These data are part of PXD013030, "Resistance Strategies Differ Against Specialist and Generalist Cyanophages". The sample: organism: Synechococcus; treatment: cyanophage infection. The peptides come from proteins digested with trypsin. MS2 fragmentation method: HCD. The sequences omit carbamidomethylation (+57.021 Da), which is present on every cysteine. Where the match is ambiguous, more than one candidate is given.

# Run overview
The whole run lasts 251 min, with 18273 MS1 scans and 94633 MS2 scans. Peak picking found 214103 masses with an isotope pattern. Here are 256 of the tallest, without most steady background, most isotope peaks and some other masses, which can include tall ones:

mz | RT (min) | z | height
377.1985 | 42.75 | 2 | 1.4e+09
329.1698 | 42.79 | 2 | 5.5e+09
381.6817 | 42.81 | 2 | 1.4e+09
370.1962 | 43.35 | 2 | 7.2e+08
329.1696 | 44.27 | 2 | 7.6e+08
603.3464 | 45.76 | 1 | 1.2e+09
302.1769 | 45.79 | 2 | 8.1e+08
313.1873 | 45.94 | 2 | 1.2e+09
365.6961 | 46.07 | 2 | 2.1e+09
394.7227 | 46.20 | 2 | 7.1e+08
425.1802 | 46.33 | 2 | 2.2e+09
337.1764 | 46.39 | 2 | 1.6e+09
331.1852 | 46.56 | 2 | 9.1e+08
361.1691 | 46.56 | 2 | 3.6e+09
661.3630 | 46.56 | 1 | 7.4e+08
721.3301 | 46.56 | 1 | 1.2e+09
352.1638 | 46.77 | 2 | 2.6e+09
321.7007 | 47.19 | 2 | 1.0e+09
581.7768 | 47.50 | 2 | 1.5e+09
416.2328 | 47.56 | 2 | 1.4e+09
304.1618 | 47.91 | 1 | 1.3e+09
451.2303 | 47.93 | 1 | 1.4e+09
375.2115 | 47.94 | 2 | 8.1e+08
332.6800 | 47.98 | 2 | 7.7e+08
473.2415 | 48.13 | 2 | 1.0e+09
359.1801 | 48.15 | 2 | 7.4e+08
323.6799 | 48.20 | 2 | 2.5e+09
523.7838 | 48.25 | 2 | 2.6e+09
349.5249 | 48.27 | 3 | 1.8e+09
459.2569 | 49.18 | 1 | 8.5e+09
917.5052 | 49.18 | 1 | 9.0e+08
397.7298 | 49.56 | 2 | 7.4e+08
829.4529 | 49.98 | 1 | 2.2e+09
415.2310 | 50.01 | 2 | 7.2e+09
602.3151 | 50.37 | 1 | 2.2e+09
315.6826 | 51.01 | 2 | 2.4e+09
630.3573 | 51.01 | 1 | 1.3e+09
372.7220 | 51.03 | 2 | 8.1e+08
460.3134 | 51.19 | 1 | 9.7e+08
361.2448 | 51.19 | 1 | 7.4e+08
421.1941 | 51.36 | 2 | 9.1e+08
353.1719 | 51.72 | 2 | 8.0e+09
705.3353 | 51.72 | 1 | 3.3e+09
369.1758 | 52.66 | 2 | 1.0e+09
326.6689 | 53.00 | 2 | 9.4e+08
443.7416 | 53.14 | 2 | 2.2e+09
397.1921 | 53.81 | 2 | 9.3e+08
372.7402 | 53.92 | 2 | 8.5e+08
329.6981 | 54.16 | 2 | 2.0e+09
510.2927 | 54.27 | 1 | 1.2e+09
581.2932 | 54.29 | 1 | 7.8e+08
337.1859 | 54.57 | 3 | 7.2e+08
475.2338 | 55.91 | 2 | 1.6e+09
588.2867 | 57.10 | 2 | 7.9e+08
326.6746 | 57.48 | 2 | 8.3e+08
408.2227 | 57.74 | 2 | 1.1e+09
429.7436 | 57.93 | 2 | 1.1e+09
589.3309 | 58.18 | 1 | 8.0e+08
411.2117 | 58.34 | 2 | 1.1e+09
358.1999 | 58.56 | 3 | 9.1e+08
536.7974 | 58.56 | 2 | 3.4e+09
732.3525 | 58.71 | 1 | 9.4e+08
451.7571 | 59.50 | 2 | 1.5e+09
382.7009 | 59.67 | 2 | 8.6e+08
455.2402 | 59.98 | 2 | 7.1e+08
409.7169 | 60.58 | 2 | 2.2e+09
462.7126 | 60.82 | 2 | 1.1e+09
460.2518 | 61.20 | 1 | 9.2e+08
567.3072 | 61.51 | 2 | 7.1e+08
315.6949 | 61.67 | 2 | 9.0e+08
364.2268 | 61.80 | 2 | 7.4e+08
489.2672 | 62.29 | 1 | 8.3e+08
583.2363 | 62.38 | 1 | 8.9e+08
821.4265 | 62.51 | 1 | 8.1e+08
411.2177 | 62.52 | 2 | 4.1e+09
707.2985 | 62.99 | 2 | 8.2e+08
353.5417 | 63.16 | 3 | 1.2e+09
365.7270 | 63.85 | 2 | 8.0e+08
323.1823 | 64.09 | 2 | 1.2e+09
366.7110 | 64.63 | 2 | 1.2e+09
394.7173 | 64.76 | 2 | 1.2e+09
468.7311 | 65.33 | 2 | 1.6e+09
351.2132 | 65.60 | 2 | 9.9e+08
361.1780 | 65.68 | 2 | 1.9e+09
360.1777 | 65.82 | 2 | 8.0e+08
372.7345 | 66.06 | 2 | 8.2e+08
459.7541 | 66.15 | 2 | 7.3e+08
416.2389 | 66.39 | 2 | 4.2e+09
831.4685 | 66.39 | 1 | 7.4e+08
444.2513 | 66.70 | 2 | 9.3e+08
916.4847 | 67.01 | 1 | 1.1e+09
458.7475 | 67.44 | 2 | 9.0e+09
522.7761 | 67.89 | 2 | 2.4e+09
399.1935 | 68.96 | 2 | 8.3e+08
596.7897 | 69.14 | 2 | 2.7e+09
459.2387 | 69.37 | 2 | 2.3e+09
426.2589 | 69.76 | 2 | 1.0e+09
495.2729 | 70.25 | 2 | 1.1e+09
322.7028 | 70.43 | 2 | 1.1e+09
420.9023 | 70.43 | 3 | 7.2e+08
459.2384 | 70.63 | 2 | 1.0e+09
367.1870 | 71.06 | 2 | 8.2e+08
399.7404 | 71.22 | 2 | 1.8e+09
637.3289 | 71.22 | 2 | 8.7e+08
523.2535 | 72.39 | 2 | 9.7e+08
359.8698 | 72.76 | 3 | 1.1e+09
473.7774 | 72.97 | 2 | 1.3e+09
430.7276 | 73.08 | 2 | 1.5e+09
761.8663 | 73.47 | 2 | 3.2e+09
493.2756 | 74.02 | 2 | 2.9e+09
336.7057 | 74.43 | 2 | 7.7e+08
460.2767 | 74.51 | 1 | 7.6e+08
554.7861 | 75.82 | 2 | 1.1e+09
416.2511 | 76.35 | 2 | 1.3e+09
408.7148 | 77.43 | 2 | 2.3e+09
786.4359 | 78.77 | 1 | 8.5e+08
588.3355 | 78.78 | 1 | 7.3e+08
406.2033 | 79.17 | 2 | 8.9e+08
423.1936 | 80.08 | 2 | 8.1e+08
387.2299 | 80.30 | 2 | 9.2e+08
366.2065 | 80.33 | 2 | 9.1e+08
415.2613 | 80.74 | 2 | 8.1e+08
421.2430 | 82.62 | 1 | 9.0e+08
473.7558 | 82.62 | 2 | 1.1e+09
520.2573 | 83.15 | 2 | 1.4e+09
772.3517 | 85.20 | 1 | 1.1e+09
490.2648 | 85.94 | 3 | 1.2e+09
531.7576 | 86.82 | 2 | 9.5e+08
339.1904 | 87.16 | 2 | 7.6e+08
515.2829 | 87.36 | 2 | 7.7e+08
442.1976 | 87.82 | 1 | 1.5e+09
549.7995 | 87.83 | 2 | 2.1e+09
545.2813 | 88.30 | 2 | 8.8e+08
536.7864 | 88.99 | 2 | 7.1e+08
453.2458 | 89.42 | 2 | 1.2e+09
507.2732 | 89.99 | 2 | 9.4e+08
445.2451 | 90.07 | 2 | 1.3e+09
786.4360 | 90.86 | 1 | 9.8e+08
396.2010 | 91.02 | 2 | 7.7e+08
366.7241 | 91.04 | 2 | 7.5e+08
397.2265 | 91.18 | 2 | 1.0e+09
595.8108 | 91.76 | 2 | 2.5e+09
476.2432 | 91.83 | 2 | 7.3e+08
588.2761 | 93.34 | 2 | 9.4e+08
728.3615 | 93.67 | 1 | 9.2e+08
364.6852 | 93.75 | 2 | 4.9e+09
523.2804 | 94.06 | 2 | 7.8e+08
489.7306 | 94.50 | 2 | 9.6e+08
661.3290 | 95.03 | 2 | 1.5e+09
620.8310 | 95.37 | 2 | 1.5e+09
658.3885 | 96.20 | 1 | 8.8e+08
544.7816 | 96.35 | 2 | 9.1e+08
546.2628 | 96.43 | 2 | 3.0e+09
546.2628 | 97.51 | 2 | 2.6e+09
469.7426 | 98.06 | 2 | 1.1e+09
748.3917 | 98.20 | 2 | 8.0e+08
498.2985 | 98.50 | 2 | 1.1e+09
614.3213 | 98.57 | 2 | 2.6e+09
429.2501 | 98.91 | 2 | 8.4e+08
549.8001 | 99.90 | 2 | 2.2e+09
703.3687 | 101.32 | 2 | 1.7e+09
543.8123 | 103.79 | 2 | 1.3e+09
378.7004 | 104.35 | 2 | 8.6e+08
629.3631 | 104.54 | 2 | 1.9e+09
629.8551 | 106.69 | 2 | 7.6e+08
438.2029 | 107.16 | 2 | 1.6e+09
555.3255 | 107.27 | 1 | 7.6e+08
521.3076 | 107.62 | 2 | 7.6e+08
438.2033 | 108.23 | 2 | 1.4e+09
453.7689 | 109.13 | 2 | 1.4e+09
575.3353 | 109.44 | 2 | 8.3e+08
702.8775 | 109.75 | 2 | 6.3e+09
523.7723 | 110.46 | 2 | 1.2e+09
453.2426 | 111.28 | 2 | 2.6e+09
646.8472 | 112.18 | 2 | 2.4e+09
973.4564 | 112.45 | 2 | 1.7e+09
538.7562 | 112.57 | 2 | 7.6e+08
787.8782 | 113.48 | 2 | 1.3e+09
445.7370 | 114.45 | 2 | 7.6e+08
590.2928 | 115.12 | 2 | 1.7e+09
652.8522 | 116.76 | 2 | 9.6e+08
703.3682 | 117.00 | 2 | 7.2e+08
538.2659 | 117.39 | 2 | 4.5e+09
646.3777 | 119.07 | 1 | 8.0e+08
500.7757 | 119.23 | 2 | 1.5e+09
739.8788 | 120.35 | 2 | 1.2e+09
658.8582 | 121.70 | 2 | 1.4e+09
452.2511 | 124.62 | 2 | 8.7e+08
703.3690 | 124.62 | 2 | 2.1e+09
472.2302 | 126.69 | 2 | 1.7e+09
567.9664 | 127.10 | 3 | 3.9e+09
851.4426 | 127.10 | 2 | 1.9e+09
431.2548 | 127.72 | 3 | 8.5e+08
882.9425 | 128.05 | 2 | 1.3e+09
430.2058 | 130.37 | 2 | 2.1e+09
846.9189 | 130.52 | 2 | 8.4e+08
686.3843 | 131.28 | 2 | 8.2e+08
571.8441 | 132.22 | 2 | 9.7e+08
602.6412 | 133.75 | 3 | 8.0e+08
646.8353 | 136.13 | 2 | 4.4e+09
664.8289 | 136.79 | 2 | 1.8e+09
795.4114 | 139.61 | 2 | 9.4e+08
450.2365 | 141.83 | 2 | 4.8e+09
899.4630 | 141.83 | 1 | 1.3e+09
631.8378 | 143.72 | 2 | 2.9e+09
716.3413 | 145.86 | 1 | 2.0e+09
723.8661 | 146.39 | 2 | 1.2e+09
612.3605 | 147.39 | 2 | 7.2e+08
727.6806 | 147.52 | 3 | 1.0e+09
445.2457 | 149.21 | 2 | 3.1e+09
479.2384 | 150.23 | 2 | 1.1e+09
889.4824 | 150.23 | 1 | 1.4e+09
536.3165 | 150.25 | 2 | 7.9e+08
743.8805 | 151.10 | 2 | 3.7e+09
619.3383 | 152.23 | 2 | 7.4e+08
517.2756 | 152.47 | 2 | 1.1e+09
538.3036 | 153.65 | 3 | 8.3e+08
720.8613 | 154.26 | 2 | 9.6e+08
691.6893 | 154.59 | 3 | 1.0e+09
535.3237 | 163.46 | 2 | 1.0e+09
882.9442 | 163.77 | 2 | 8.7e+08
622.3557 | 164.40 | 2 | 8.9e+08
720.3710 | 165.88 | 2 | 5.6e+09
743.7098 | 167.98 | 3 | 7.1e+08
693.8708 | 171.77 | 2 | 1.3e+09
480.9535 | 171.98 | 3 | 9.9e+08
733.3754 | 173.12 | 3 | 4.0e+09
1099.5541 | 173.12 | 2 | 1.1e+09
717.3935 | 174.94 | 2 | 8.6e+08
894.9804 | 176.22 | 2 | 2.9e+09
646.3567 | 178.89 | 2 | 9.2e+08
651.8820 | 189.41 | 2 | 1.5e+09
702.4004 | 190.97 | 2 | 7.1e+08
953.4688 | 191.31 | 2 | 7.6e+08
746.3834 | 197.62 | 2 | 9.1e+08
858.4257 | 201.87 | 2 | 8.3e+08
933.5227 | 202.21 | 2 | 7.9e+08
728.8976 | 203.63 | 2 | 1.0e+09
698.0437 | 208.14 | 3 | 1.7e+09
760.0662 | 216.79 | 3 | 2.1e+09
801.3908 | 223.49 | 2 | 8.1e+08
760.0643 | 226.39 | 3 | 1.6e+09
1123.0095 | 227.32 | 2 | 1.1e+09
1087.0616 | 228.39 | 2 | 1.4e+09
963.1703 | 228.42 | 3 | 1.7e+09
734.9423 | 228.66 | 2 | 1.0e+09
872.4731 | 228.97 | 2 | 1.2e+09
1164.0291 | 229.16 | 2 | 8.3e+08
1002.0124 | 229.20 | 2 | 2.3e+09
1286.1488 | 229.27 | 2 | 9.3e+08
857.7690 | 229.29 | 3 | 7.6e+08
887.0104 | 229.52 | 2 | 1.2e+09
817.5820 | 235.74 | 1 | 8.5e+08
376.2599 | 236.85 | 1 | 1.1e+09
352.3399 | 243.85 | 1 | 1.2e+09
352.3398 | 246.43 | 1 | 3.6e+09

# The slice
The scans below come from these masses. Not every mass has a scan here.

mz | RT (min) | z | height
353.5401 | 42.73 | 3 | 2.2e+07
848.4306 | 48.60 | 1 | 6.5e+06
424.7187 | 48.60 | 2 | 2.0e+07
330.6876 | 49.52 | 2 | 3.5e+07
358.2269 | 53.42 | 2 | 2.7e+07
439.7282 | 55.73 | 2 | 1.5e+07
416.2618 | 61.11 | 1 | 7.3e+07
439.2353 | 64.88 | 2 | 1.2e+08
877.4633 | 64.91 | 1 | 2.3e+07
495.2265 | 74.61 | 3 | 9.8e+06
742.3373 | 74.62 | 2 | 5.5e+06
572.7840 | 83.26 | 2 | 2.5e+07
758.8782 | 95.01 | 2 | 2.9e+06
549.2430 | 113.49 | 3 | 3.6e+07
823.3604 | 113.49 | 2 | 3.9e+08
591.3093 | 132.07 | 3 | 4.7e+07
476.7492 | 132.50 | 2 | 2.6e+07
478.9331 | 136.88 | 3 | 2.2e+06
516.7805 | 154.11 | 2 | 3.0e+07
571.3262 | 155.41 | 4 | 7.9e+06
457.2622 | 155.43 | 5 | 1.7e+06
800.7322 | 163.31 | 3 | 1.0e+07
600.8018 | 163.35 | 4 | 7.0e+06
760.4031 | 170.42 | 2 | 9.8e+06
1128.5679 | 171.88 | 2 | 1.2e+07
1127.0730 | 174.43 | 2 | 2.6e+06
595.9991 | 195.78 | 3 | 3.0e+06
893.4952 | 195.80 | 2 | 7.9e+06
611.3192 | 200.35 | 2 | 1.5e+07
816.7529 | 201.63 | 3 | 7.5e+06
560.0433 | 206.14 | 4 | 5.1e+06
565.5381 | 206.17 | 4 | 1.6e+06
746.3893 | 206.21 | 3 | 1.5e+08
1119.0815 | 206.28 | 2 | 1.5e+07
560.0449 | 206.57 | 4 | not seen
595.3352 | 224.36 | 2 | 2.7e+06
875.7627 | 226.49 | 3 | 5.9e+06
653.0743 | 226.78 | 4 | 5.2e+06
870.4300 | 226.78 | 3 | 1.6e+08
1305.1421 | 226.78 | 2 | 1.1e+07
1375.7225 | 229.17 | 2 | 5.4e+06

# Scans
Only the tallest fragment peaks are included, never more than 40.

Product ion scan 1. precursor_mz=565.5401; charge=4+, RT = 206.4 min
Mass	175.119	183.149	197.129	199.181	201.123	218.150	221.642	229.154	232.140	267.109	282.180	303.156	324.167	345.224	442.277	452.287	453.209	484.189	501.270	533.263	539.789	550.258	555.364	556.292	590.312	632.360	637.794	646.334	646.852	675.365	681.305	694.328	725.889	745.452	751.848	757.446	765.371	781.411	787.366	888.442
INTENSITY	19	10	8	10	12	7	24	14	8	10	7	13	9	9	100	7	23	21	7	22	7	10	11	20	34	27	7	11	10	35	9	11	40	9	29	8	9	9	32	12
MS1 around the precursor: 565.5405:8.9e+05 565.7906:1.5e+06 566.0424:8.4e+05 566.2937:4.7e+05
Peptide matches: unassigned

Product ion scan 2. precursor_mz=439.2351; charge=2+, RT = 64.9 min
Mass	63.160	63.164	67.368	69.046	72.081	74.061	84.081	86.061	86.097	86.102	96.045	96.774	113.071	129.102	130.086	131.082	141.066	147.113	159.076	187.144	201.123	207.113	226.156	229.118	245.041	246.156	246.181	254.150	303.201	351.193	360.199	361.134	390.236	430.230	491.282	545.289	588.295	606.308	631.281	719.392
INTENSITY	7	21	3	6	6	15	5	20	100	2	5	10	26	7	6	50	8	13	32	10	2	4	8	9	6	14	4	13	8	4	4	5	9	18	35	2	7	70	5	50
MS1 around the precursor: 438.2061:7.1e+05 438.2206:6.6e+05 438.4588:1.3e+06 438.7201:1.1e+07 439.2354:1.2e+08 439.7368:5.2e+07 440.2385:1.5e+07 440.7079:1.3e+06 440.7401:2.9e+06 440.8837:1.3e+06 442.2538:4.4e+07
Peptide matches:
  GTLDTSGVK 0.99
Annotated peaks:
imm V 72.081
imm T 74.061
imm K-NH3 84.081
imm L/I 86.097
y1-H2O 129.102
y1-NH3 130.086
a2 131.082
b2-H2O 141.066
y1 147.113
b2 159.076
internal LD-CO 201.123
internal LD 229.118
y2 246.181
b3-H2O 254.150
y3 303.201
y7-H2O(2+) 351.193
y7(2+) 360.199
internal DTSG 361.134
y4 390.236
precursor-H2O(2+) 430.230
y5 491.282
y6-H2O 588.295
y6 606.308
y7 719.392

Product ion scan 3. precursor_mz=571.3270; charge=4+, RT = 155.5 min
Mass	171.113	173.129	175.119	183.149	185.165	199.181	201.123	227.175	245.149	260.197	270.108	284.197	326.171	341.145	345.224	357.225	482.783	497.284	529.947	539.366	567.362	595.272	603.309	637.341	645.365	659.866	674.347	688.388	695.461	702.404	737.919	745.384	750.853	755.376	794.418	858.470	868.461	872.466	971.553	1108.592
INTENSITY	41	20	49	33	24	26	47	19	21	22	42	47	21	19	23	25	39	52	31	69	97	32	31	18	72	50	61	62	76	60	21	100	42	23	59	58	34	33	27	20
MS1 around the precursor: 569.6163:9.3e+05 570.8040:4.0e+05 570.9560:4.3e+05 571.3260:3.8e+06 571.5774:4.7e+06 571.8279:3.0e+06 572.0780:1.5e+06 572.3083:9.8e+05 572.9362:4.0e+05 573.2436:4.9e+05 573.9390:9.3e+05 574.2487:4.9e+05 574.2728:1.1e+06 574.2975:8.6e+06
Peptide matches:
  RLSPIKPGDPIDYKDVDLLK 0.90
Annotated peaks:
internal LS-CO 173.129
internal LL-CO 199.181
internal LS 201.123
internal LL 227.175
y2 260.197
internal PGD 270.108
internal DPI 326.171
b3 357.225
b9(2+) 482.783
y8(2+) 497.284
y14(3+) 529.947
a5 539.366
b5 567.362
internal PGDPID 595.272
b17(3+) 637.341
b12(2+) 645.365
y11(2+) 659.866
b6 695.461
y6 702.404
y14(2+) 794.418
y15(2+) 858.470
y9 1108.592

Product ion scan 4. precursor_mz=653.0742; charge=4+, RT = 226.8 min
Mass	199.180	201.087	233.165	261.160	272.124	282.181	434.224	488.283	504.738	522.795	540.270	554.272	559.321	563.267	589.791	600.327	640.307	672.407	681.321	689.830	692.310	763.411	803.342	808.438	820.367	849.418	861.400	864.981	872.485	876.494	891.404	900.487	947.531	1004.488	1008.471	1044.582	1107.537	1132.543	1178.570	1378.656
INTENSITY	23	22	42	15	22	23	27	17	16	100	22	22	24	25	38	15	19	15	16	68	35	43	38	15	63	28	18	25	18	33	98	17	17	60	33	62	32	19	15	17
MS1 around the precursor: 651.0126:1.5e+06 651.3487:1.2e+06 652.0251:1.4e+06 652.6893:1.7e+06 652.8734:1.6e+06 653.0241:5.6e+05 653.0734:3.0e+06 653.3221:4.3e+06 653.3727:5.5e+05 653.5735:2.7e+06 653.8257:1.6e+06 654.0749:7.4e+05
Peptide matches:
  WQNRFEFVAEAVQLAQEETGEK 0.99
Annotated peaks:
internal AE 201.087
internal AEA 272.124
y4 434.224
b7(2+) 504.738
b8(2+) 554.272
y5 563.267
b9(2+) 589.791
b11-NH3(2+) 681.321
b11(2+) 689.830
y6 692.310
y7-NH3 803.342
y7 820.367
b6 861.400
y8 891.404
y9 1004.488
b7 1008.471
b8 1107.537
y10 1132.543
b9 1178.570
b11 1378.656

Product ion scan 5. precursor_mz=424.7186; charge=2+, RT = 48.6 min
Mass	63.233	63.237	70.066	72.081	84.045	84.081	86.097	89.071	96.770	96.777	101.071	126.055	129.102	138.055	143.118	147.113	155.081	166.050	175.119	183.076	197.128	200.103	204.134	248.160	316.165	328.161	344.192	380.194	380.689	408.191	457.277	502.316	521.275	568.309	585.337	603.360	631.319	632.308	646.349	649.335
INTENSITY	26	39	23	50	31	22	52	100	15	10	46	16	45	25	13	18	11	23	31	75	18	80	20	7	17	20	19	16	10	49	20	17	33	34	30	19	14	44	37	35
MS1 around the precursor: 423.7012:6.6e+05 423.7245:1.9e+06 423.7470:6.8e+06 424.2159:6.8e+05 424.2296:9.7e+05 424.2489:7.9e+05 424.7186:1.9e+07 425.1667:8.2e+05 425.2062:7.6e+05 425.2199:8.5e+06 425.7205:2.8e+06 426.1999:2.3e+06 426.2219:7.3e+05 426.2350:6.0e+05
Peptide matches:
  AQQLGM(ox)GK 0.99
Annotated peaks:
imm Q-NH3 84.045
imm K-NH3 84.081
imm L/I 86.097
imm Q 101.071
y1-H2O 129.102
y1 147.113
b2-NH3 183.076
b2 200.103
y2 204.134
b3 328.161
y4-CH4SO 344.192
y7-NH3(2+) 380.689
y4 408.191
y5-CH4SO 457.277
y5 521.275
y6-CH4SO 585.337
y6-NH3 632.308
y6 649.335

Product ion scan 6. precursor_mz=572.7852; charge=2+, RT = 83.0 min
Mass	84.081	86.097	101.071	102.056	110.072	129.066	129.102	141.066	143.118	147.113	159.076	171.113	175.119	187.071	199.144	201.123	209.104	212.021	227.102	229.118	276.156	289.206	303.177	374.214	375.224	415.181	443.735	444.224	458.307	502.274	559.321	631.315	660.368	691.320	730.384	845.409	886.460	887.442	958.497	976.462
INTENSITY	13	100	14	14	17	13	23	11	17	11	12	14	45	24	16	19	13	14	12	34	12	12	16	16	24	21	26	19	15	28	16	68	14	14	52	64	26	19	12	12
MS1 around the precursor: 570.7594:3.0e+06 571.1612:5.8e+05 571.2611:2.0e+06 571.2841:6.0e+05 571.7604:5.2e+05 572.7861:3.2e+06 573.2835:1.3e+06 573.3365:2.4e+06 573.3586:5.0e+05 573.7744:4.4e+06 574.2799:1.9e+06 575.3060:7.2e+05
Peptide matches:
  ADLDVEQAQR 0.99
Annotated peaks:
imm L/I 86.097
imm Q 101.071
imm E 102.056
a2 159.076
y1 175.119
b2 187.071
internal DL-CO 201.123
internal DL 229.118
y2 303.177
y3 374.214
b4 415.181
y4 502.274
y5 631.315
y6 730.384
y7 845.409
y8 958.497

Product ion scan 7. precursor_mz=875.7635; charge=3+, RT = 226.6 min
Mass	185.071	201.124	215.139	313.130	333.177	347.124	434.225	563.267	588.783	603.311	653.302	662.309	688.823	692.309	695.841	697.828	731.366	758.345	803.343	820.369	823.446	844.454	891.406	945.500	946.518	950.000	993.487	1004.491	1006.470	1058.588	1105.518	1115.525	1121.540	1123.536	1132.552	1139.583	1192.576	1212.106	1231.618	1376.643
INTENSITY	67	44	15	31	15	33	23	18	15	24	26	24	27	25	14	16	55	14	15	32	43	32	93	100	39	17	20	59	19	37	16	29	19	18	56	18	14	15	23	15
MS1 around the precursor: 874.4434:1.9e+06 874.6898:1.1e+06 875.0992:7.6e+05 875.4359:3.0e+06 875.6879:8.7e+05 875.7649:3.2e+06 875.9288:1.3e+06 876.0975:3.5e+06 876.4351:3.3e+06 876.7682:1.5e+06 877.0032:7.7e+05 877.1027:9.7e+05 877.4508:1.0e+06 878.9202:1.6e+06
Against scan 4, this peptide measures about 16.00 Da heavier. The peaks in common include that scan's y4, y5, y6, y7, y8, y9 and y10. Shifted by that mass, divided by the ion's charge: that scan's b8 to 1123.536, b11(2+) to 697.828.
Peptide matches:
  W(ox)QNRFEFVAEAVQLAQEETGEK 0.85
Annotated peaks:
b2-H2O 313.130
y3 333.177
y4 434.225
y5 563.267
b9-H2O(2+) 588.783
b10-H2O(2+) 653.302
b10(2+) 662.309
b11-H2O(2+) 688.823
y6 692.309
b11(2+) 697.828
y7-NH3 803.343
y7 820.369
y8 891.406
y9 1004.491
b8-H2O 1105.518
y10-NH3 1115.525
b8 1123.536
y10 1132.552
y21(2+) 1212.106
y11 1231.618
b11-H2O 1376.643

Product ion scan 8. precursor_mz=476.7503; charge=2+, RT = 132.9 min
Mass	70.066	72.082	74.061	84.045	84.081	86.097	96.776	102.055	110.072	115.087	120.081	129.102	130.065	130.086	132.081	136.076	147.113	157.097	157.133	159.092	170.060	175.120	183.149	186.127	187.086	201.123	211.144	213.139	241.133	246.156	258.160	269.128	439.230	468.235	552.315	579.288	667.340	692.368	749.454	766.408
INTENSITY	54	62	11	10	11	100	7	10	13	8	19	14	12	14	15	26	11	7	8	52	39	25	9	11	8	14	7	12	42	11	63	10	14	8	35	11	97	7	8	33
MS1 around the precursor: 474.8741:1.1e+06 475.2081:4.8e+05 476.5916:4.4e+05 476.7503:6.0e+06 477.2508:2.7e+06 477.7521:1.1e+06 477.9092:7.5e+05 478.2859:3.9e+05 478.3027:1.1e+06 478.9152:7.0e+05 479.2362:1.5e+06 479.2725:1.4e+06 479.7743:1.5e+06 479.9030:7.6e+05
Peptide matches:
  WVDIYTR 0.99
Annotated peaks:
imm V 72.082
imm T 74.061
imm L/I 86.097
imm Y 136.076
imm W 159.092
y1 175.120
a2 258.160
y3 439.230
precursor-NH3(2+) 468.235
y4 552.315
y5 667.340
y6 766.408

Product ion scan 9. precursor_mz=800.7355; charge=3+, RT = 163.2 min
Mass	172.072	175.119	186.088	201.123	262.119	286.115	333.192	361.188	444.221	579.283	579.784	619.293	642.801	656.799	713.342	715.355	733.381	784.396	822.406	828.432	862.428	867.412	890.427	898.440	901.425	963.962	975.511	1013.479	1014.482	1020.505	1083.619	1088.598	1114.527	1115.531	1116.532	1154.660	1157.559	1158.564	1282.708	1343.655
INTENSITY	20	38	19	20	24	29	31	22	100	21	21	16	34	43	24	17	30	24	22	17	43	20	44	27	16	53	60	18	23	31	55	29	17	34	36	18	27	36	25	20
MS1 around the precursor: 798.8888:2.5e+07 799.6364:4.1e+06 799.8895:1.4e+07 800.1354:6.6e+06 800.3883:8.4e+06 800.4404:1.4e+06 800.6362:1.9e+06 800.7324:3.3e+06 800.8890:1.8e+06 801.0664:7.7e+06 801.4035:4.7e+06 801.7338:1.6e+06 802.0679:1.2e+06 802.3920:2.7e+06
Peptide matches:
  FGGVIFHEACGHLLETTQVER 0.99
Annotated peaks:
y1 175.119
b3 262.119
a4 333.192
b4 361.188
b8(2+) 444.221
b12(2+) 656.799
b13(2+) 713.342
y6 733.381
y7 862.428
y15(2+) 890.427
y16(2+) 963.962
y8 975.511
y17(2+) 1020.505
y9 1088.598

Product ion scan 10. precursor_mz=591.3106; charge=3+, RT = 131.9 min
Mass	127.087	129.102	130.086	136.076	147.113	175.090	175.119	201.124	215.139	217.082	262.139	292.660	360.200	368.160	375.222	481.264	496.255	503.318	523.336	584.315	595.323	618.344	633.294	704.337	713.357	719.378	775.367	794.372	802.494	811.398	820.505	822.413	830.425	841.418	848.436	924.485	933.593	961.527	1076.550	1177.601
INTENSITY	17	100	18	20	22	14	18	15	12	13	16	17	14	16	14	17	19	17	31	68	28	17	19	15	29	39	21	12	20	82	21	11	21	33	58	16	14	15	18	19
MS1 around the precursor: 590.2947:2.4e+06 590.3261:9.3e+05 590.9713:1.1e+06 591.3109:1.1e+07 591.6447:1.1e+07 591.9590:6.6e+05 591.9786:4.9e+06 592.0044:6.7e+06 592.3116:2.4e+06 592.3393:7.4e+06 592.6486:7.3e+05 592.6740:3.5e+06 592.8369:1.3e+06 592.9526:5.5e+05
Peptide matches:
  RHGGEFVLRIEDTDK 0.35
Annotated peaks:
y1-H2O 129.102
y1-NH3 130.086
y1 147.113
y2 262.139
y10(2+) 618.344

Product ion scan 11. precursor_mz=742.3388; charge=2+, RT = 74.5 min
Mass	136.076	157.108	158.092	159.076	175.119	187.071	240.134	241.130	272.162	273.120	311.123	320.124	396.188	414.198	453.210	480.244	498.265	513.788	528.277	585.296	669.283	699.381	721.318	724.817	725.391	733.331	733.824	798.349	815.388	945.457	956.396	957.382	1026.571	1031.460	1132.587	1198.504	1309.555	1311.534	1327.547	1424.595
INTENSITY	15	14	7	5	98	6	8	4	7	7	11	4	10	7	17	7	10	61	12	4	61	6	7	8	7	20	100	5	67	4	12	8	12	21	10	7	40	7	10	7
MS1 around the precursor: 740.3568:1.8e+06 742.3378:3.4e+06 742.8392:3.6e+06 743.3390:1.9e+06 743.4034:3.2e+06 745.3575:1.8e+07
Peptide matches:
  RELEATDSEYDR 0.99
Annotated peaks:
imm Y 136.076
y1-H2O 157.108
y1-NH3 158.092
y1 175.119
y2-NH3 273.120
y3 453.210
b4 528.277
y5 669.283
precursor-H2O(2+) 733.331
precursor-NH3(2+) 733.824
b7 815.388
y8 956.396
b9 1031.460
b11 1309.555

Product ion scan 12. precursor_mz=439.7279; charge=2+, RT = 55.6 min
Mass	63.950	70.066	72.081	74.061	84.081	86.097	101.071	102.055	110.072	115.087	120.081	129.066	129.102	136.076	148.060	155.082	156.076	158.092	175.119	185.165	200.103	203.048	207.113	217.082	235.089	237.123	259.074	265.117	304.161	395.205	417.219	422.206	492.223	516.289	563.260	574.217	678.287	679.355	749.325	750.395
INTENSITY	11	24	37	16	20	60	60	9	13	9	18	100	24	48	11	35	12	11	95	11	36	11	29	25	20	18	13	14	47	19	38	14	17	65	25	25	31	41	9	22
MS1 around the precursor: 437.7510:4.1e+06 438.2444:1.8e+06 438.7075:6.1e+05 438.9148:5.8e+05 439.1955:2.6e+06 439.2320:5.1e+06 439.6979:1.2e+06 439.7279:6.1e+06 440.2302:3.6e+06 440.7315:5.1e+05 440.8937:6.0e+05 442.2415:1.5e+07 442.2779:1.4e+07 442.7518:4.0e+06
Peptide matches:
  GAAYVNQR 0.99
Annotated peaks:
imm V 72.081
a2 101.071
b2 129.066
imm Y 136.076
y1-NH3 158.092
y1 175.119
b3 200.103
y3 417.219
y4 516.289
y5 679.355
y6 750.395

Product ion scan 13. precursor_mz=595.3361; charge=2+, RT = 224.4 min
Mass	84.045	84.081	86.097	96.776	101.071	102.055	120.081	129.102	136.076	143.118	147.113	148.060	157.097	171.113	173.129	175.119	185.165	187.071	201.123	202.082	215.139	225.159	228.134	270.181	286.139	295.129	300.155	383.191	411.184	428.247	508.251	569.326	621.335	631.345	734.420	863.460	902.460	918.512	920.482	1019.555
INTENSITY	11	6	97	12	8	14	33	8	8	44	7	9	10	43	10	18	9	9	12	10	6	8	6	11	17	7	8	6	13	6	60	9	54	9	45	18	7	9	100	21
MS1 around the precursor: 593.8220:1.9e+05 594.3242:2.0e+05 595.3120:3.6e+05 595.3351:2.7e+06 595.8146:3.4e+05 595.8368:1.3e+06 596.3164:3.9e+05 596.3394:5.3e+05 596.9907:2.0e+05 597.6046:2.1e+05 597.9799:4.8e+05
Peptide matches:
  GLVGEILGRFE 0.99
Annotated peaks:
imm E-H2O 84.045
imm L/I 86.097
imm E 102.055
imm F 120.081
internal VG-CO 129.102
a2 143.118
y1 148.060
internal VG 157.097
b2 171.113
internal GE 187.071
b3 270.181
internal VGE 286.139
y2 295.129
internal GEI 300.155
y4 508.251
b6 569.326
y5 621.335
y6 734.420
y7 863.460
y8 920.482
y9 1019.555

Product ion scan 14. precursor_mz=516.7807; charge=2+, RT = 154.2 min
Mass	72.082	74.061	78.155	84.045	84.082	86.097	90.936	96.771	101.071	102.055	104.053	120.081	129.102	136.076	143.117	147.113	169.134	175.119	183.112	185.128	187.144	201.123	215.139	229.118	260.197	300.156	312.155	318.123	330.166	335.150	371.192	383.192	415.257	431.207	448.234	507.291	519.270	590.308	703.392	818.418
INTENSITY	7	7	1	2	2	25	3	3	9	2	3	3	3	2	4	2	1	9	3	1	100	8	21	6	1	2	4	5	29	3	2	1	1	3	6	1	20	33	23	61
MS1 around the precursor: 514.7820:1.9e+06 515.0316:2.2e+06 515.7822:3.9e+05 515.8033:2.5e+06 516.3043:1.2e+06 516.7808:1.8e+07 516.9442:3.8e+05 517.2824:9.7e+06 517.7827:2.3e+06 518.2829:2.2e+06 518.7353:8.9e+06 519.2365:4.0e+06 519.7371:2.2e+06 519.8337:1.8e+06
Peptide matches:
  TLDLAALCR 0.99
Annotated peaks:
a1 74.061
imm L/I 86.097
y1 175.119
internal LA 185.128
a2 187.144
internal LD-CO 201.123
b2 215.139
internal LD 229.118
internal DLA 300.156
b3-H2O 312.155
y2-NH3 318.123
b3 330.166
y2 335.150
internal DLAA 371.192
y3-NH3 431.207
y3 448.234
y4 519.270
y5 590.308
y6 703.392
y7 818.418

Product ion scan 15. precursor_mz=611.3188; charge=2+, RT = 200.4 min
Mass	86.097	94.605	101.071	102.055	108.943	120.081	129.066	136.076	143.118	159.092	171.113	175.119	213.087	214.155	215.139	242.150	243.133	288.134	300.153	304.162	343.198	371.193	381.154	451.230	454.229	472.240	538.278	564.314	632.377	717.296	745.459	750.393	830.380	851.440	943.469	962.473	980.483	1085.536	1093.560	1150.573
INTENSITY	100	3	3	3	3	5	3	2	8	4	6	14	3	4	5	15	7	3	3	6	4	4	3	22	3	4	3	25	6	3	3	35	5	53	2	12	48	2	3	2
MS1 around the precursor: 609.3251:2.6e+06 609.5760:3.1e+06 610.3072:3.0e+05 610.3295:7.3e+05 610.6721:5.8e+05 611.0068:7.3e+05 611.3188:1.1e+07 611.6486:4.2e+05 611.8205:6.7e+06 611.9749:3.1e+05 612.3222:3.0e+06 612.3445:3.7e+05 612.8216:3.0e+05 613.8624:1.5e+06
Peptide matches:
  AGIETWLFER 0.99
Annotated peaks:
imm L/I 86.097
a2 101.071
imm E 102.055
imm F 120.081
b2 129.066
internal GI-CO 143.118
imm W 159.092
internal GI 171.113
y1 175.119
a3 214.155
internal IE-CO 215.139
b3 242.150
internal IE 243.133
internal TW 288.134
internal GIE 300.153
y2 304.162
a4 343.198
b4 371.193
y3 451.230
b5-H2O 454.229
b5 472.240
y8-H2O(2+) 538.278
y4 564.314
y5 750.393
y6 851.440
y7-H2O 962.473
y7 980.483
y8 1093.560

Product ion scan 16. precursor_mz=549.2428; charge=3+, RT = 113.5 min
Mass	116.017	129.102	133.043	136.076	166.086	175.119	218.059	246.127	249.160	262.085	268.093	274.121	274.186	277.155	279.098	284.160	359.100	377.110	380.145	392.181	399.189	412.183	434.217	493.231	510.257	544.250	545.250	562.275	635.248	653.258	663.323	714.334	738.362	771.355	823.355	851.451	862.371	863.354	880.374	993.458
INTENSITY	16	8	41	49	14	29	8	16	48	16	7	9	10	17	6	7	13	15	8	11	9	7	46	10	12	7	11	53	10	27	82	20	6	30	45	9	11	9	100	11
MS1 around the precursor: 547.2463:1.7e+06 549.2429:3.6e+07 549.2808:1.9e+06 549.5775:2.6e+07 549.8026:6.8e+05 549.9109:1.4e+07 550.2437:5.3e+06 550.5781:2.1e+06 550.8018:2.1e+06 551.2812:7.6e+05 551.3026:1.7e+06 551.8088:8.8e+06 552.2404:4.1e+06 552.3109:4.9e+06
Peptide matches:
  IYDTCIGCTQCVR 0.99
Annotated peaks:
imm C(cam) 133.043
imm Y 136.076
y1 175.119
internal GC 218.059
internal CI-CO 246.127
a2 249.160
internal TC 262.085
internal CI 274.121
y2 274.186
b2 277.155
internal YD 279.098
internal DTC-H2O 359.100
internal DTC 377.110
internal YDT 380.145
b3 392.181
y6(2+) 412.183
y3 434.217
b4 493.231
y4-NH3 545.250
y4 562.275
b5-H2O 635.248
b5 653.258
y5 663.323
b7 823.355
y7-H2O 862.371
y7-NH3 863.354
y7 880.374
y8 993.458

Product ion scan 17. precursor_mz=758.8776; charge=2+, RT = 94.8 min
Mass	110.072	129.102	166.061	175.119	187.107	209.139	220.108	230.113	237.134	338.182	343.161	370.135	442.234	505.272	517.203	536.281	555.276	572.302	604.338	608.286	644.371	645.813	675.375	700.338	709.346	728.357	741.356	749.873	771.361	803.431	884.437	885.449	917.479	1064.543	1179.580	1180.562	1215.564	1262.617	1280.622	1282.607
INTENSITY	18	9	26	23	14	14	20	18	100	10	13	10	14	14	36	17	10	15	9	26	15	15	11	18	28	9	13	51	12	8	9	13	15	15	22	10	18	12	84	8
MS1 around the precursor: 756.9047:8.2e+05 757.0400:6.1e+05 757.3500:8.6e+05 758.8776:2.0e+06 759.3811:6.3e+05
Peptide matches:
  VHTDFNQAVTATGR 0.99
Annotated peaks:
imm H 110.072
y1 175.119
a2 209.139
internal ATG 230.113
b2 237.134
b3 338.182
y5 505.272
y6 604.338
y7 675.375
y13-H2O(2+) 700.338
y13(2+) 709.346
precursor-H2O(2+) 749.873
y8 803.431
y9 917.479
y10 1064.543
y11 1179.580
y12-H2O 1262.617
y12 1280.622

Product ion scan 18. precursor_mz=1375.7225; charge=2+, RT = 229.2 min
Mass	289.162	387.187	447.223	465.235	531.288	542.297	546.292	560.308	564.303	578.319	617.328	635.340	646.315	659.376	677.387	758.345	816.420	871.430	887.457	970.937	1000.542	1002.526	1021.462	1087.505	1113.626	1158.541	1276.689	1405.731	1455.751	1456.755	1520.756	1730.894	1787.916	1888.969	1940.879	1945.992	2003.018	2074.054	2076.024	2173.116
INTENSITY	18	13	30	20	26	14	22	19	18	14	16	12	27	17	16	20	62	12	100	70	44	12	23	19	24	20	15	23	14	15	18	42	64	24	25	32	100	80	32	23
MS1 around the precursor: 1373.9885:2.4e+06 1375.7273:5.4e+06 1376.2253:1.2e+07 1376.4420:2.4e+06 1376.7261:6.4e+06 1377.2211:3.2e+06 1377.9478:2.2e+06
Peptide matches:
  ITYSLVAGGTGPLDEYLIAGLDEINR 0.99
Annotated peaks:
y2 289.162
b4-H2O 447.223
b4 465.235
y4 531.288
b5-H2O 560.308
b5 578.319
y5 646.315
b6-H2O 659.376
b6 677.387
y7 816.420
y8 887.457
y9 1000.542
b11-H2O 1002.526
y10 1113.626
y11 1276.689
y12 1405.731
y13 1520.756
y15 1730.894
y16 1787.916
y17 1888.969
y18 1945.992
y19 2003.018
y20 2074.054
y21 2173.116

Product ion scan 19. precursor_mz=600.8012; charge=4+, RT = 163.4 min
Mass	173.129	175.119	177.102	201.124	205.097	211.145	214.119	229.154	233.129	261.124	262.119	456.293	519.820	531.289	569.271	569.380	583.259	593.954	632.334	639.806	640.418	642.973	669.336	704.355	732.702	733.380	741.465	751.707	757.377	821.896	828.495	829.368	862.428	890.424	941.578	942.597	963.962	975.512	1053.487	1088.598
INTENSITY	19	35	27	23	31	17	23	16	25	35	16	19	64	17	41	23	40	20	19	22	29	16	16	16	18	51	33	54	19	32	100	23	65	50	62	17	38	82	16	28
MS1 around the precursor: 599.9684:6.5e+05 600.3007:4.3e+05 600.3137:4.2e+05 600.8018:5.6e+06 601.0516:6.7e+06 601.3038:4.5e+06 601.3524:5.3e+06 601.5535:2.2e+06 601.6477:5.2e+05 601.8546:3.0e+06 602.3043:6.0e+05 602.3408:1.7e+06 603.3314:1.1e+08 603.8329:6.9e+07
Same neutral mass as scan 9, at another charge and at about the same time. Shared peaks include that scan's b3, y1, y6, y7, y8, y9, y15(2+) and y16(2+).
Peptide matches:
  FGGVIFHEACGHLLETTQVER 0.99
Annotated peaks:
y1 175.119
a2 177.102
b2 205.097
internal GGV 214.119
b3 262.119
y4 531.289
y15(3+) 593.954
y5 632.334
y16(3+) 642.973
y19(3+) 732.702
y6 733.380
y20(3+) 751.707
y13(2+) 757.377
y14(2+) 821.896
y7 862.428
y15(2+) 890.424
y16(2+) 963.962
y8 975.512
y9 1088.598

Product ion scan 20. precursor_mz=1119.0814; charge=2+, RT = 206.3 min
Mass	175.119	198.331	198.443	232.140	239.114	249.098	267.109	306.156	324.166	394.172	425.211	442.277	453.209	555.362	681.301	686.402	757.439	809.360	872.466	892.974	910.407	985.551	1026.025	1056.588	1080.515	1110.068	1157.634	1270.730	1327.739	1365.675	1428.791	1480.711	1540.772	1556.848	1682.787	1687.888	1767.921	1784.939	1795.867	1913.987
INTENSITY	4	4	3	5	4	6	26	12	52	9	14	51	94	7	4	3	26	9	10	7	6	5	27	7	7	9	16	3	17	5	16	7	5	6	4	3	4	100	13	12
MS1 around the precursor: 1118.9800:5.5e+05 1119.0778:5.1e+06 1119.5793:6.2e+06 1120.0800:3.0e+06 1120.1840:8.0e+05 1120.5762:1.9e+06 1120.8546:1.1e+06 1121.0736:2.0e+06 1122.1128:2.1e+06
Peptide matches:
  SVHEPMQTGITAIDAMIPIGR 0.99
Annotated peaks:
y1 175.119
y2 232.140
internal HE-CO 239.114
internal HE-H2O 249.098
internal HE 267.109
b3-H2O 306.156
b3 324.166
a4 425.211
y4 442.277
b4 453.209
y5 555.362
b6 681.301
y6 686.402
y7 757.439
b7 809.360
y8 872.466
y17(2+) 892.974
b8 910.407
y9 985.551
y19(2+) 1026.025
y10 1056.588
b10 1080.515
precursor-H2O(2+) 1110.068
y11 1157.634
y12 1270.730
y13 1327.739
b13 1365.675
y14 1428.791
b14 1480.711
y15 1556.848
b16 1682.787
y16 1687.888
y17-NH3 1767.921
y17 1784.939
b17 1795.867
y18 1913.987

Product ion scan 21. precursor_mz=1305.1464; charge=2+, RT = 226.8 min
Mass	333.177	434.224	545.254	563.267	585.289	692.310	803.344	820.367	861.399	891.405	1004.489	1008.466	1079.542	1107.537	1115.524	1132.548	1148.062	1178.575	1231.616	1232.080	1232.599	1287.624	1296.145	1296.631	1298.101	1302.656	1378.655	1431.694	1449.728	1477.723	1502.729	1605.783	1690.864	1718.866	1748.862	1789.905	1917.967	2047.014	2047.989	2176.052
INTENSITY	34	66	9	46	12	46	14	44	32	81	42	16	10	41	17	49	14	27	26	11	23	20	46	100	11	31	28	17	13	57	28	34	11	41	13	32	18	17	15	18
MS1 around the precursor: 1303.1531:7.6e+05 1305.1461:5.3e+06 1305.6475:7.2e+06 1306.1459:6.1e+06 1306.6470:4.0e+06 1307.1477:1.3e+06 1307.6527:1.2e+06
The same neutral mass as scan 4, in a different charge state and at about the same time. The peaks in common include scan 4's b11, y4, y5, y6, y7, y8, y9 and y10.
Peptide matches:
  WQNRFEFVAEAVQLAQEETGEK 0.90
Annotated peaks:
y3 333.177
y4 434.224
y5-H2O 545.254
y5 563.267
b4 585.289
y6 692.310
y7-NH3 803.344
y7 820.367
b6 861.399
y8 891.405
y9 1004.489
b7 1008.466
a8 1079.542
b8 1107.537
y10-NH3 1115.524
y10 1132.548
y20(2+) 1148.062
b9 1178.575
y11 1231.616
b21(2+) 1232.080
precursor-NH3(2+) 1296.631
y12 1302.656
b11 1378.655
y13 1431.694
a12 1449.728
b12 1477.723
y14 1502.729
b13 1605.783
a14 1690.864
b14 1718.866
y16 1748.862
b15 1789.905
b16 1917.967
b17 2047.014
b18 2176.052

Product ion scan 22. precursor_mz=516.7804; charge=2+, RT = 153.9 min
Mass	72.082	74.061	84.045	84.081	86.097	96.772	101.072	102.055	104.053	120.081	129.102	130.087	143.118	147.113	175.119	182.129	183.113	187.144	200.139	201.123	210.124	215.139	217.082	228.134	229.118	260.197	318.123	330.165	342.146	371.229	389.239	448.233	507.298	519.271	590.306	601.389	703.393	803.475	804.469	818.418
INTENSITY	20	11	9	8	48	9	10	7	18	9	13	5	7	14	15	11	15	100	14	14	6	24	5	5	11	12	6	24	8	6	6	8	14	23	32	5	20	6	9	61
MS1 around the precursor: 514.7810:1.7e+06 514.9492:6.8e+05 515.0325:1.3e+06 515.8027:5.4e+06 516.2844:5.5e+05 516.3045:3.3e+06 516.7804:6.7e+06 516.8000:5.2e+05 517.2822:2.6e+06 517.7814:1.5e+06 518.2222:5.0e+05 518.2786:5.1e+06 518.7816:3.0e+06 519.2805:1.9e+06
Same precursor as scan 14 and at about the same time. The peaks in common include that scan's b2, b3, y1, y3, y4, y5, y6 and y7.
Peptide matches:
  TLDLAALCR 0.99
Annotated peaks:
a1 74.061
imm L/I 86.097
y1 175.119
a2 187.144
internal LD-CO 201.123
b2 215.139
internal LD 229.118
y2-NH3 318.123
b3 330.165
y3 448.233
y4 519.271
y5 590.306
y6 703.393
y7 818.418

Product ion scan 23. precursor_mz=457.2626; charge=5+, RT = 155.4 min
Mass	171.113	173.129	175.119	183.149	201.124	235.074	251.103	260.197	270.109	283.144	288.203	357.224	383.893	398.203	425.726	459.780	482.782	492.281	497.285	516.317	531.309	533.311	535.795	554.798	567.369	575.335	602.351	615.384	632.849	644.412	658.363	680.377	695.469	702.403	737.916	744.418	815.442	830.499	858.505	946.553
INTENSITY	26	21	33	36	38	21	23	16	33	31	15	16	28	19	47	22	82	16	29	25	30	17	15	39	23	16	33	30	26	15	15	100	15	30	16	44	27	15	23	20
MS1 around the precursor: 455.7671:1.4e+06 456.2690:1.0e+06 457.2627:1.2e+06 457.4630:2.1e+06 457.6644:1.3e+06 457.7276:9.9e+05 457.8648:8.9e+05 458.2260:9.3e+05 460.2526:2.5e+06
The same neutral mass as scan 3, in a different charge state and at about the same time. Recurring here: that scan's b3, b9(2+), y2, y6 and y8(2+).
Peptide matches:
  RLSPIKPGDPIDYKDVDLLK 0.99
Annotated peaks:
y2 260.197
internal PGD 270.109
b3 357.224
internal KPGD 398.203
b9(2+) 482.782
y8(2+) 497.285
b10(2+) 531.309
y9(2+) 554.798
y6 702.403
y7 830.499
b9-H2O 946.553

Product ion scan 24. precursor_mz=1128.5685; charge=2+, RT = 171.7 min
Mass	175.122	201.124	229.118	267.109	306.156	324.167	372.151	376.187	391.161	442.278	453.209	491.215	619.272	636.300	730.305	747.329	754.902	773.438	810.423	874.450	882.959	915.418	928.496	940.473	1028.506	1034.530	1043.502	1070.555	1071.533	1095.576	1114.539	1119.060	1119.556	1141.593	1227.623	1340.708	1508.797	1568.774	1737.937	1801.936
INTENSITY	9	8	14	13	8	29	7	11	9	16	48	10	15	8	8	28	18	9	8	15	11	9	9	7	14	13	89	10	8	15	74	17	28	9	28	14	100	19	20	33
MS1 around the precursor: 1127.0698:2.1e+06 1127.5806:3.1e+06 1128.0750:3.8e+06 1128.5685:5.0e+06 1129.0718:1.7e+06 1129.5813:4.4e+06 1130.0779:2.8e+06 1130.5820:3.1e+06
Peptide matches:
  SVHEPMQ(deam)TGITAIDAM(ox)IPIGR picked at isotope +2 0.70
Annotated peaks:
y1 175.122
b3-H2O 306.156
b3 324.167
y4 442.278
b4 453.209
y7 773.438
y19(2+) 1034.530
precursor-CH4SO(2+) 1095.576
precursor-NH3(2+) 1119.060
precursor-NH3(2+) isotope 1119.556
y17-CH4SO 1737.937
y17 1801.936

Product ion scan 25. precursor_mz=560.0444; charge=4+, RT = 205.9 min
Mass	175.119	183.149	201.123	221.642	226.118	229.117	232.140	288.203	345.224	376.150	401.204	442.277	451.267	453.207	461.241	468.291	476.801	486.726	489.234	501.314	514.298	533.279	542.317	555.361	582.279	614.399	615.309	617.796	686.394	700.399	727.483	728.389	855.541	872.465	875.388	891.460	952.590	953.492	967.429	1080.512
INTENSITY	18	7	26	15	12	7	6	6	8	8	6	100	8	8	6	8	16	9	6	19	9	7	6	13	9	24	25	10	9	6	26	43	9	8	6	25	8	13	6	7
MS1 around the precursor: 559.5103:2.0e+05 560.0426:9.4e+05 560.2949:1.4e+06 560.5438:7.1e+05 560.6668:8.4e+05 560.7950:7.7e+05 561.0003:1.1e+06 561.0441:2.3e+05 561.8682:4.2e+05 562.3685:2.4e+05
The same neutral mass as scan 20, in a different charge state and at about the same time. Shared peaks include that scan's b4, b10, y1, y2, y4, y5 and y8.
Peptide matches:
  SVHEPMQTGITAIDAMIPIGR 0.99
Annotated peaks:
y1 175.119
y4(2+) 221.642
y2 232.140
y3 345.224
internal TAID 401.204
y4 442.277
b4 453.207
y5 555.361
b11-H2O(2+) 582.279
b12-H2O(2+) 617.796
y8 872.465
b9 967.429
b10 1080.512

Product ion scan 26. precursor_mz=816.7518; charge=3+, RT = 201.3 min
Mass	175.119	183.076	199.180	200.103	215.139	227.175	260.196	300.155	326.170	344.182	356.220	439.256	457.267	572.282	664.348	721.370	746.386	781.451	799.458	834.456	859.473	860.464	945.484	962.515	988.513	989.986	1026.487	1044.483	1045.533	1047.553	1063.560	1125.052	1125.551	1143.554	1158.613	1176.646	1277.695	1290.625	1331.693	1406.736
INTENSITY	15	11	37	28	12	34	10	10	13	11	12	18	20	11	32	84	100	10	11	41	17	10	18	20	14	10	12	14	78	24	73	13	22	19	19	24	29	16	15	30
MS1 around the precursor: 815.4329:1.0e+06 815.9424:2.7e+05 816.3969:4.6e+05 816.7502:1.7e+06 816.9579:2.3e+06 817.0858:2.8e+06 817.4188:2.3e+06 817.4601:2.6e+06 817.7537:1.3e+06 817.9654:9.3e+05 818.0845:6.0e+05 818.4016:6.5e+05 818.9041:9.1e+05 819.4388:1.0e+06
Peptide matches:
  ETGEIKEQEVFIGELPLMTER 0.90
Annotated peaks:
y1 175.119
internal GEI 300.155
b10(2+) 572.282
y6 746.386
y7 859.473
y8 988.513
b9 1044.483
y9 1045.533
b10-H2O 1125.551
b10 1143.554
y10 1158.613
b11 1290.625

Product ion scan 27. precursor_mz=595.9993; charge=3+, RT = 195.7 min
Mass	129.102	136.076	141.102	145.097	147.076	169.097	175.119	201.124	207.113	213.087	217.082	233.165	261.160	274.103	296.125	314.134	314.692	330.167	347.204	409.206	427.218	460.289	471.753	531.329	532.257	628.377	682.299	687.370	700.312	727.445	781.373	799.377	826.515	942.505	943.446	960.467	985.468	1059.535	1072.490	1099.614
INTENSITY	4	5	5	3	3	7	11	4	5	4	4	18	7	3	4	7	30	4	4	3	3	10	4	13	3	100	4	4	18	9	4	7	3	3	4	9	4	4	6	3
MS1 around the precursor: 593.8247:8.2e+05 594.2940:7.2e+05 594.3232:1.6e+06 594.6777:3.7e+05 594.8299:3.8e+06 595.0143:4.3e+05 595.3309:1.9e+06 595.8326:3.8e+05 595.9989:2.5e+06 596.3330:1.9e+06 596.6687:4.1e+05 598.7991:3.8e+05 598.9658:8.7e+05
Peptide matches:
  IFPDTLSADVVPALTAR 0.99
Annotated peaks:
internal PA-CO 141.102
internal PA 169.097
y1 175.119
internal LS 201.124
internal PD 213.087
internal DT 217.082
a2 233.165
b2 261.160
internal SAD 274.103
internal PDT-H2O 296.125
internal PDT 314.134
y6(2+) 314.692
internal DTL 330.167
y3 347.204
internal PDTL 427.218
y4 460.289
y5 531.329
y6 628.377
b6 687.370
y7 727.445
y8 826.515
b9 960.467
b10 1059.535
y11 1099.614

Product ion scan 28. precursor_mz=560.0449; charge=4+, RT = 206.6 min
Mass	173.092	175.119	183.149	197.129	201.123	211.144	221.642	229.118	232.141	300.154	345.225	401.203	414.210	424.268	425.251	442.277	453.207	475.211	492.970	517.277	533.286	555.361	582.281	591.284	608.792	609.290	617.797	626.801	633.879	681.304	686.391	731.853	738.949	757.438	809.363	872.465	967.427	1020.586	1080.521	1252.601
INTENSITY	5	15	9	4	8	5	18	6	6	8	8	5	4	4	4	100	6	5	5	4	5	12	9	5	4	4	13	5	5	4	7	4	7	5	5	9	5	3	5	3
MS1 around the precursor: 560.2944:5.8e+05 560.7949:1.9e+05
Same precursor as scan 25. Shared peaks include scan 25's b10, y1, y2, y3, y4, y4(2+), y5 and y8.
Peptide matches:
  SVHEPMQTGITAIDAMIPIGR 0.99
Annotated peaks:
internal TA 173.092
y1 175.119
internal IP-CO 183.149
internal ID-CO 201.123
internal IP 211.144
y4(2+) 221.642
internal ID 229.118
y2 232.141
internal AID 300.154
y3 345.225
internal TAID 401.203
y4-H2O 424.268
y4-NH3 425.251
y4 442.277
b4 453.207
b9-H2O(2+) 475.211
y5 555.361
b11-H2O(2+) 582.281
b11(2+) 591.284
b12-H2O(2+) 617.797
b12(2+) 626.801
b6 681.304
b14-H2O(2+) 731.853
y7 757.438
b7 809.363
y8 872.465
b9 967.427
b10 1080.521
b12 1252.601

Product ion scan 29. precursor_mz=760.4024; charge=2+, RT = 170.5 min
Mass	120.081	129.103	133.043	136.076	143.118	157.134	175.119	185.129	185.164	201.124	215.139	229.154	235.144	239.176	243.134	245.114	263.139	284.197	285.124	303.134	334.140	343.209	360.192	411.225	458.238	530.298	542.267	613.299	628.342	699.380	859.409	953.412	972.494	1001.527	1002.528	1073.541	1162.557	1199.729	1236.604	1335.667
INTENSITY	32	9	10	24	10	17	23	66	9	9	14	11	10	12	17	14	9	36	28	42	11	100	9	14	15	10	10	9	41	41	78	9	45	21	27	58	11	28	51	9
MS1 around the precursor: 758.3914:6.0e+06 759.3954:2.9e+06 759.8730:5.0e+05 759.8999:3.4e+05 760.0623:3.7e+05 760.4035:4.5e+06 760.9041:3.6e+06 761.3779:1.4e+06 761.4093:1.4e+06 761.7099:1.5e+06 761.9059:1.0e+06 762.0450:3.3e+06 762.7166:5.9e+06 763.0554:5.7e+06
Peptide matches:
  LAVYTLCAGLDPAR 0.99
Annotated peaks:
imm C(cam) 133.043
imm Y 136.076
a2 157.134
y1 175.119
b2 185.129
internal TL 215.139
internal VY-CO 235.144
internal VY 263.139
b3 284.197
y3 343.209
y4 458.238
b5-H2O 530.298
y6 628.342
y7 699.380
y8 859.409
y9 972.494
y10 1073.541
y11 1236.604
y12 1335.667

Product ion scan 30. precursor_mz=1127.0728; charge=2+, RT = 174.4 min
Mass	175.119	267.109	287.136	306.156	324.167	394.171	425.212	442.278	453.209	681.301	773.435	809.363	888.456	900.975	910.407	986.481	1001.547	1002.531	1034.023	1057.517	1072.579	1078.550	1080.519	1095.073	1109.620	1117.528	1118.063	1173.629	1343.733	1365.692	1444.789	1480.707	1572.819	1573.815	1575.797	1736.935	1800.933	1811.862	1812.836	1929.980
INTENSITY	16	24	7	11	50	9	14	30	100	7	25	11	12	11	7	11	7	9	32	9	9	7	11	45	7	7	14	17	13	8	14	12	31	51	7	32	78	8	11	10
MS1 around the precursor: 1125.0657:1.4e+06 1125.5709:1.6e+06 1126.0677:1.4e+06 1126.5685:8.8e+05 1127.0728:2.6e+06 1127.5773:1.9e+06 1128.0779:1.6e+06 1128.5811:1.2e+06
Compared with scan 28, this peptide measures about 15.98 Da heavier. Recurring here: scan 28's b4, b6, b7, b10, y1 and y4. Moved by the same mass: scan 28's y7 to 773.435, y8 to 888.456.
Peptide matches:
  SVHEPMQTGITAIDAM(ox)IPIGR 0.99
Annotated peaks:
y1 175.119
internal HE 267.109
internal QTG 287.136
b3-H2O 306.156
b3 324.167
a4 425.212
y4 442.278
b4 453.209
b6 681.301
y7 773.435
b7 809.363
y8 888.456
y17(2+) 900.975
b8 910.407
y9 1001.547
y19(2+) 1034.023
y10 1072.579
b10 1080.519
precursor-CH4SO(2+) 1095.073
precursor-H2O(2+) 1118.063
y11 1173.629
y13 1343.733
b13 1365.692
y14 1444.789
b14 1480.707
y17-CH4SO 1736.935
y17 1800.933
b17 1811.862
y18 1929.980

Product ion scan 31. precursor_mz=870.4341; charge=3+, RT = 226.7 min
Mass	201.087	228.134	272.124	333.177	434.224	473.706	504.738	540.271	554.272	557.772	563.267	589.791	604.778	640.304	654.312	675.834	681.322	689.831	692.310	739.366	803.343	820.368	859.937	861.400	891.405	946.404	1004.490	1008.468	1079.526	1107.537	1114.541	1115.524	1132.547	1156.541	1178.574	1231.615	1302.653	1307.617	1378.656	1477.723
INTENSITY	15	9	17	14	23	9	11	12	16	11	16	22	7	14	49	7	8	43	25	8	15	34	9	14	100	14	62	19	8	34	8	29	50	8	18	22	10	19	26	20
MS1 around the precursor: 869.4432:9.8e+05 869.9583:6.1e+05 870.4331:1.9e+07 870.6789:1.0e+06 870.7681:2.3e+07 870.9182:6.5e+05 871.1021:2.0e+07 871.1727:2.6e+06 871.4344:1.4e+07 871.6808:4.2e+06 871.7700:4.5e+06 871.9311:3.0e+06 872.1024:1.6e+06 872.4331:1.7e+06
Same neutral mass as scan 21, in a different charge state and at about the same time. Recurring here: that scan's y5, y6, y7, y8, y9, y10, y11 and y12.
Peptide matches:
  WQNRFEFVAEAVQLAQEETGEK 0.90
Annotated peaks:
internal AE 201.087
internal VQ 228.134
internal AEA 272.124
y3 333.177
y4 434.224
b7(2+) 504.738
b8(2+) 554.272
y10-H2O(2+) 557.772
y5 563.267
b9(2+) 589.791
b10(2+) 654.312
b11-NH3(2+) 681.322
b11(2+) 689.831
y6 692.310
b12(2+) 739.366
y7-NH3 803.343
y7 820.368
b14(2+) 859.937
b6 861.400
y8 891.405
y9 1004.490
b7 1008.468
b18-H2O(2+) 1079.526
b8 1107.537
y10-H2O 1114.541
y10-NH3 1115.524
y10 1132.547
b9 1178.574
y11 1231.615
y12 1302.653
b10 1307.617
b11 1378.656
b12 1477.723

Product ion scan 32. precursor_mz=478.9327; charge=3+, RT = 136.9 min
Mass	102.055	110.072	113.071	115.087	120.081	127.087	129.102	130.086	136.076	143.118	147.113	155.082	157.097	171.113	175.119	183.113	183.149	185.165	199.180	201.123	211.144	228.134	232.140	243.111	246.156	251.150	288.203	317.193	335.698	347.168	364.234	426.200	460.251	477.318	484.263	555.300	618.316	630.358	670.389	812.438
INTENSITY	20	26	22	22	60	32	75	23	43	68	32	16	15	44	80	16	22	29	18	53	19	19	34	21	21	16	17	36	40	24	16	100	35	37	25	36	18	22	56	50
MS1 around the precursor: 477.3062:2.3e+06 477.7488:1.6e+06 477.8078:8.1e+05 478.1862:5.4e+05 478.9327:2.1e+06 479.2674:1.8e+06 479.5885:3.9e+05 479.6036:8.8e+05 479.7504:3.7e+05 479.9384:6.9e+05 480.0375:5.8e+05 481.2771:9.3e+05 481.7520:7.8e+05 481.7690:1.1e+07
Peptide matches:
  GPNAGLIGSLATHAR 0.90
Annotated peaks:
imm H 110.072
a2 127.087
b2 155.082
y1 175.119
internal NAG 243.111
y2 246.156
y4 484.263
y5 555.300
y8 812.438

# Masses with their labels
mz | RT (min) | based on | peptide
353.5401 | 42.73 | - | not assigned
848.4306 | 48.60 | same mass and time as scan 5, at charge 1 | AQQLGM(ox)GK
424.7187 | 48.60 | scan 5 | AQQLGM(ox)GK
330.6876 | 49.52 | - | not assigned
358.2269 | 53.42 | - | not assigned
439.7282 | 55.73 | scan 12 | GAAYVNQR
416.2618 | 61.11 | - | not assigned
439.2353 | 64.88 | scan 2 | GTLDTSGVK
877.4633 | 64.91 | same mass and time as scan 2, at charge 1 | GTLDTSGVK
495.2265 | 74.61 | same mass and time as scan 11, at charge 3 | RELEATDSEYDR
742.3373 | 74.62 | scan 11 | RELEATDSEYDR
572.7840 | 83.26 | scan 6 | ADLDVEQAQR
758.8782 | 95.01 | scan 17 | VHTDFNQAVTATGR
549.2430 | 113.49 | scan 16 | IYDTCIGCTQCVR
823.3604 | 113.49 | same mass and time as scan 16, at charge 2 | IYDTCIGCTQCVR
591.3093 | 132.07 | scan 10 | RHGGEFVLRIEDTDK (only a guess)
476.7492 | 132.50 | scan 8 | WVDIYTR
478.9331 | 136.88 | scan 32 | GPNAGLIGSLATHAR
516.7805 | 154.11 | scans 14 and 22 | TLDLAALCR
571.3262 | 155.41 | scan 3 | RLSPIKPGDPIDYKDVDLLK
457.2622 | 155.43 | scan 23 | RLSPIKPGDPIDYKDVDLLK
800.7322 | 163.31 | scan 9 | FGGVIFHEACGHLLETTQVER
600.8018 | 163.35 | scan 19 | FGGVIFHEACGHLLETTQVER
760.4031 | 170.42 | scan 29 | LAVYTLCAGLDPAR
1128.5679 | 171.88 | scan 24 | SVHEPMQ(deam)TGITAIDAM(ox)IPIGR picked at isotope +2 (uncertain)
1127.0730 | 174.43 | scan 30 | SVHEPMQTGITAIDAM(ox)IPIGR
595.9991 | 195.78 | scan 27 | IFPDTLSADVVPALTAR
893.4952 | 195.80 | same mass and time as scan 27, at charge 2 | IFPDTLSADVVPALTAR
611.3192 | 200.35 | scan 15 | AGIETWLFER
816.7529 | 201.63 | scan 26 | ETGEIKEQEVFIGELPLMTER
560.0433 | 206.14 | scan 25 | SVHEPMQTGITAIDAMIPIGR
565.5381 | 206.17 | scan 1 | not assigned
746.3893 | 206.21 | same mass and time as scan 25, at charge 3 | SVHEPMQTGITAIDAMIPIGR
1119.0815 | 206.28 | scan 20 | SVHEPMQTGITAIDAMIPIGR
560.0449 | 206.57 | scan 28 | SVHEPMQTGITAIDAMIPIGR
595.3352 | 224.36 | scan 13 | GLVGEILGRFE
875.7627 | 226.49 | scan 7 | W(ox)QNRFEFVAEAVQLAQEETGEK
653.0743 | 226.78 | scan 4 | WQNRFEFVAEAVQLAQEETGEK
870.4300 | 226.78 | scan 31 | WQNRFEFVAEAVQLAQEETGEK
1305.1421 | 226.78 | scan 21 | WQNRFEFVAEAVQLAQEETGEK
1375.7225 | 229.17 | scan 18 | ITYSLVAGGTGPLDEYLIAGLDEINR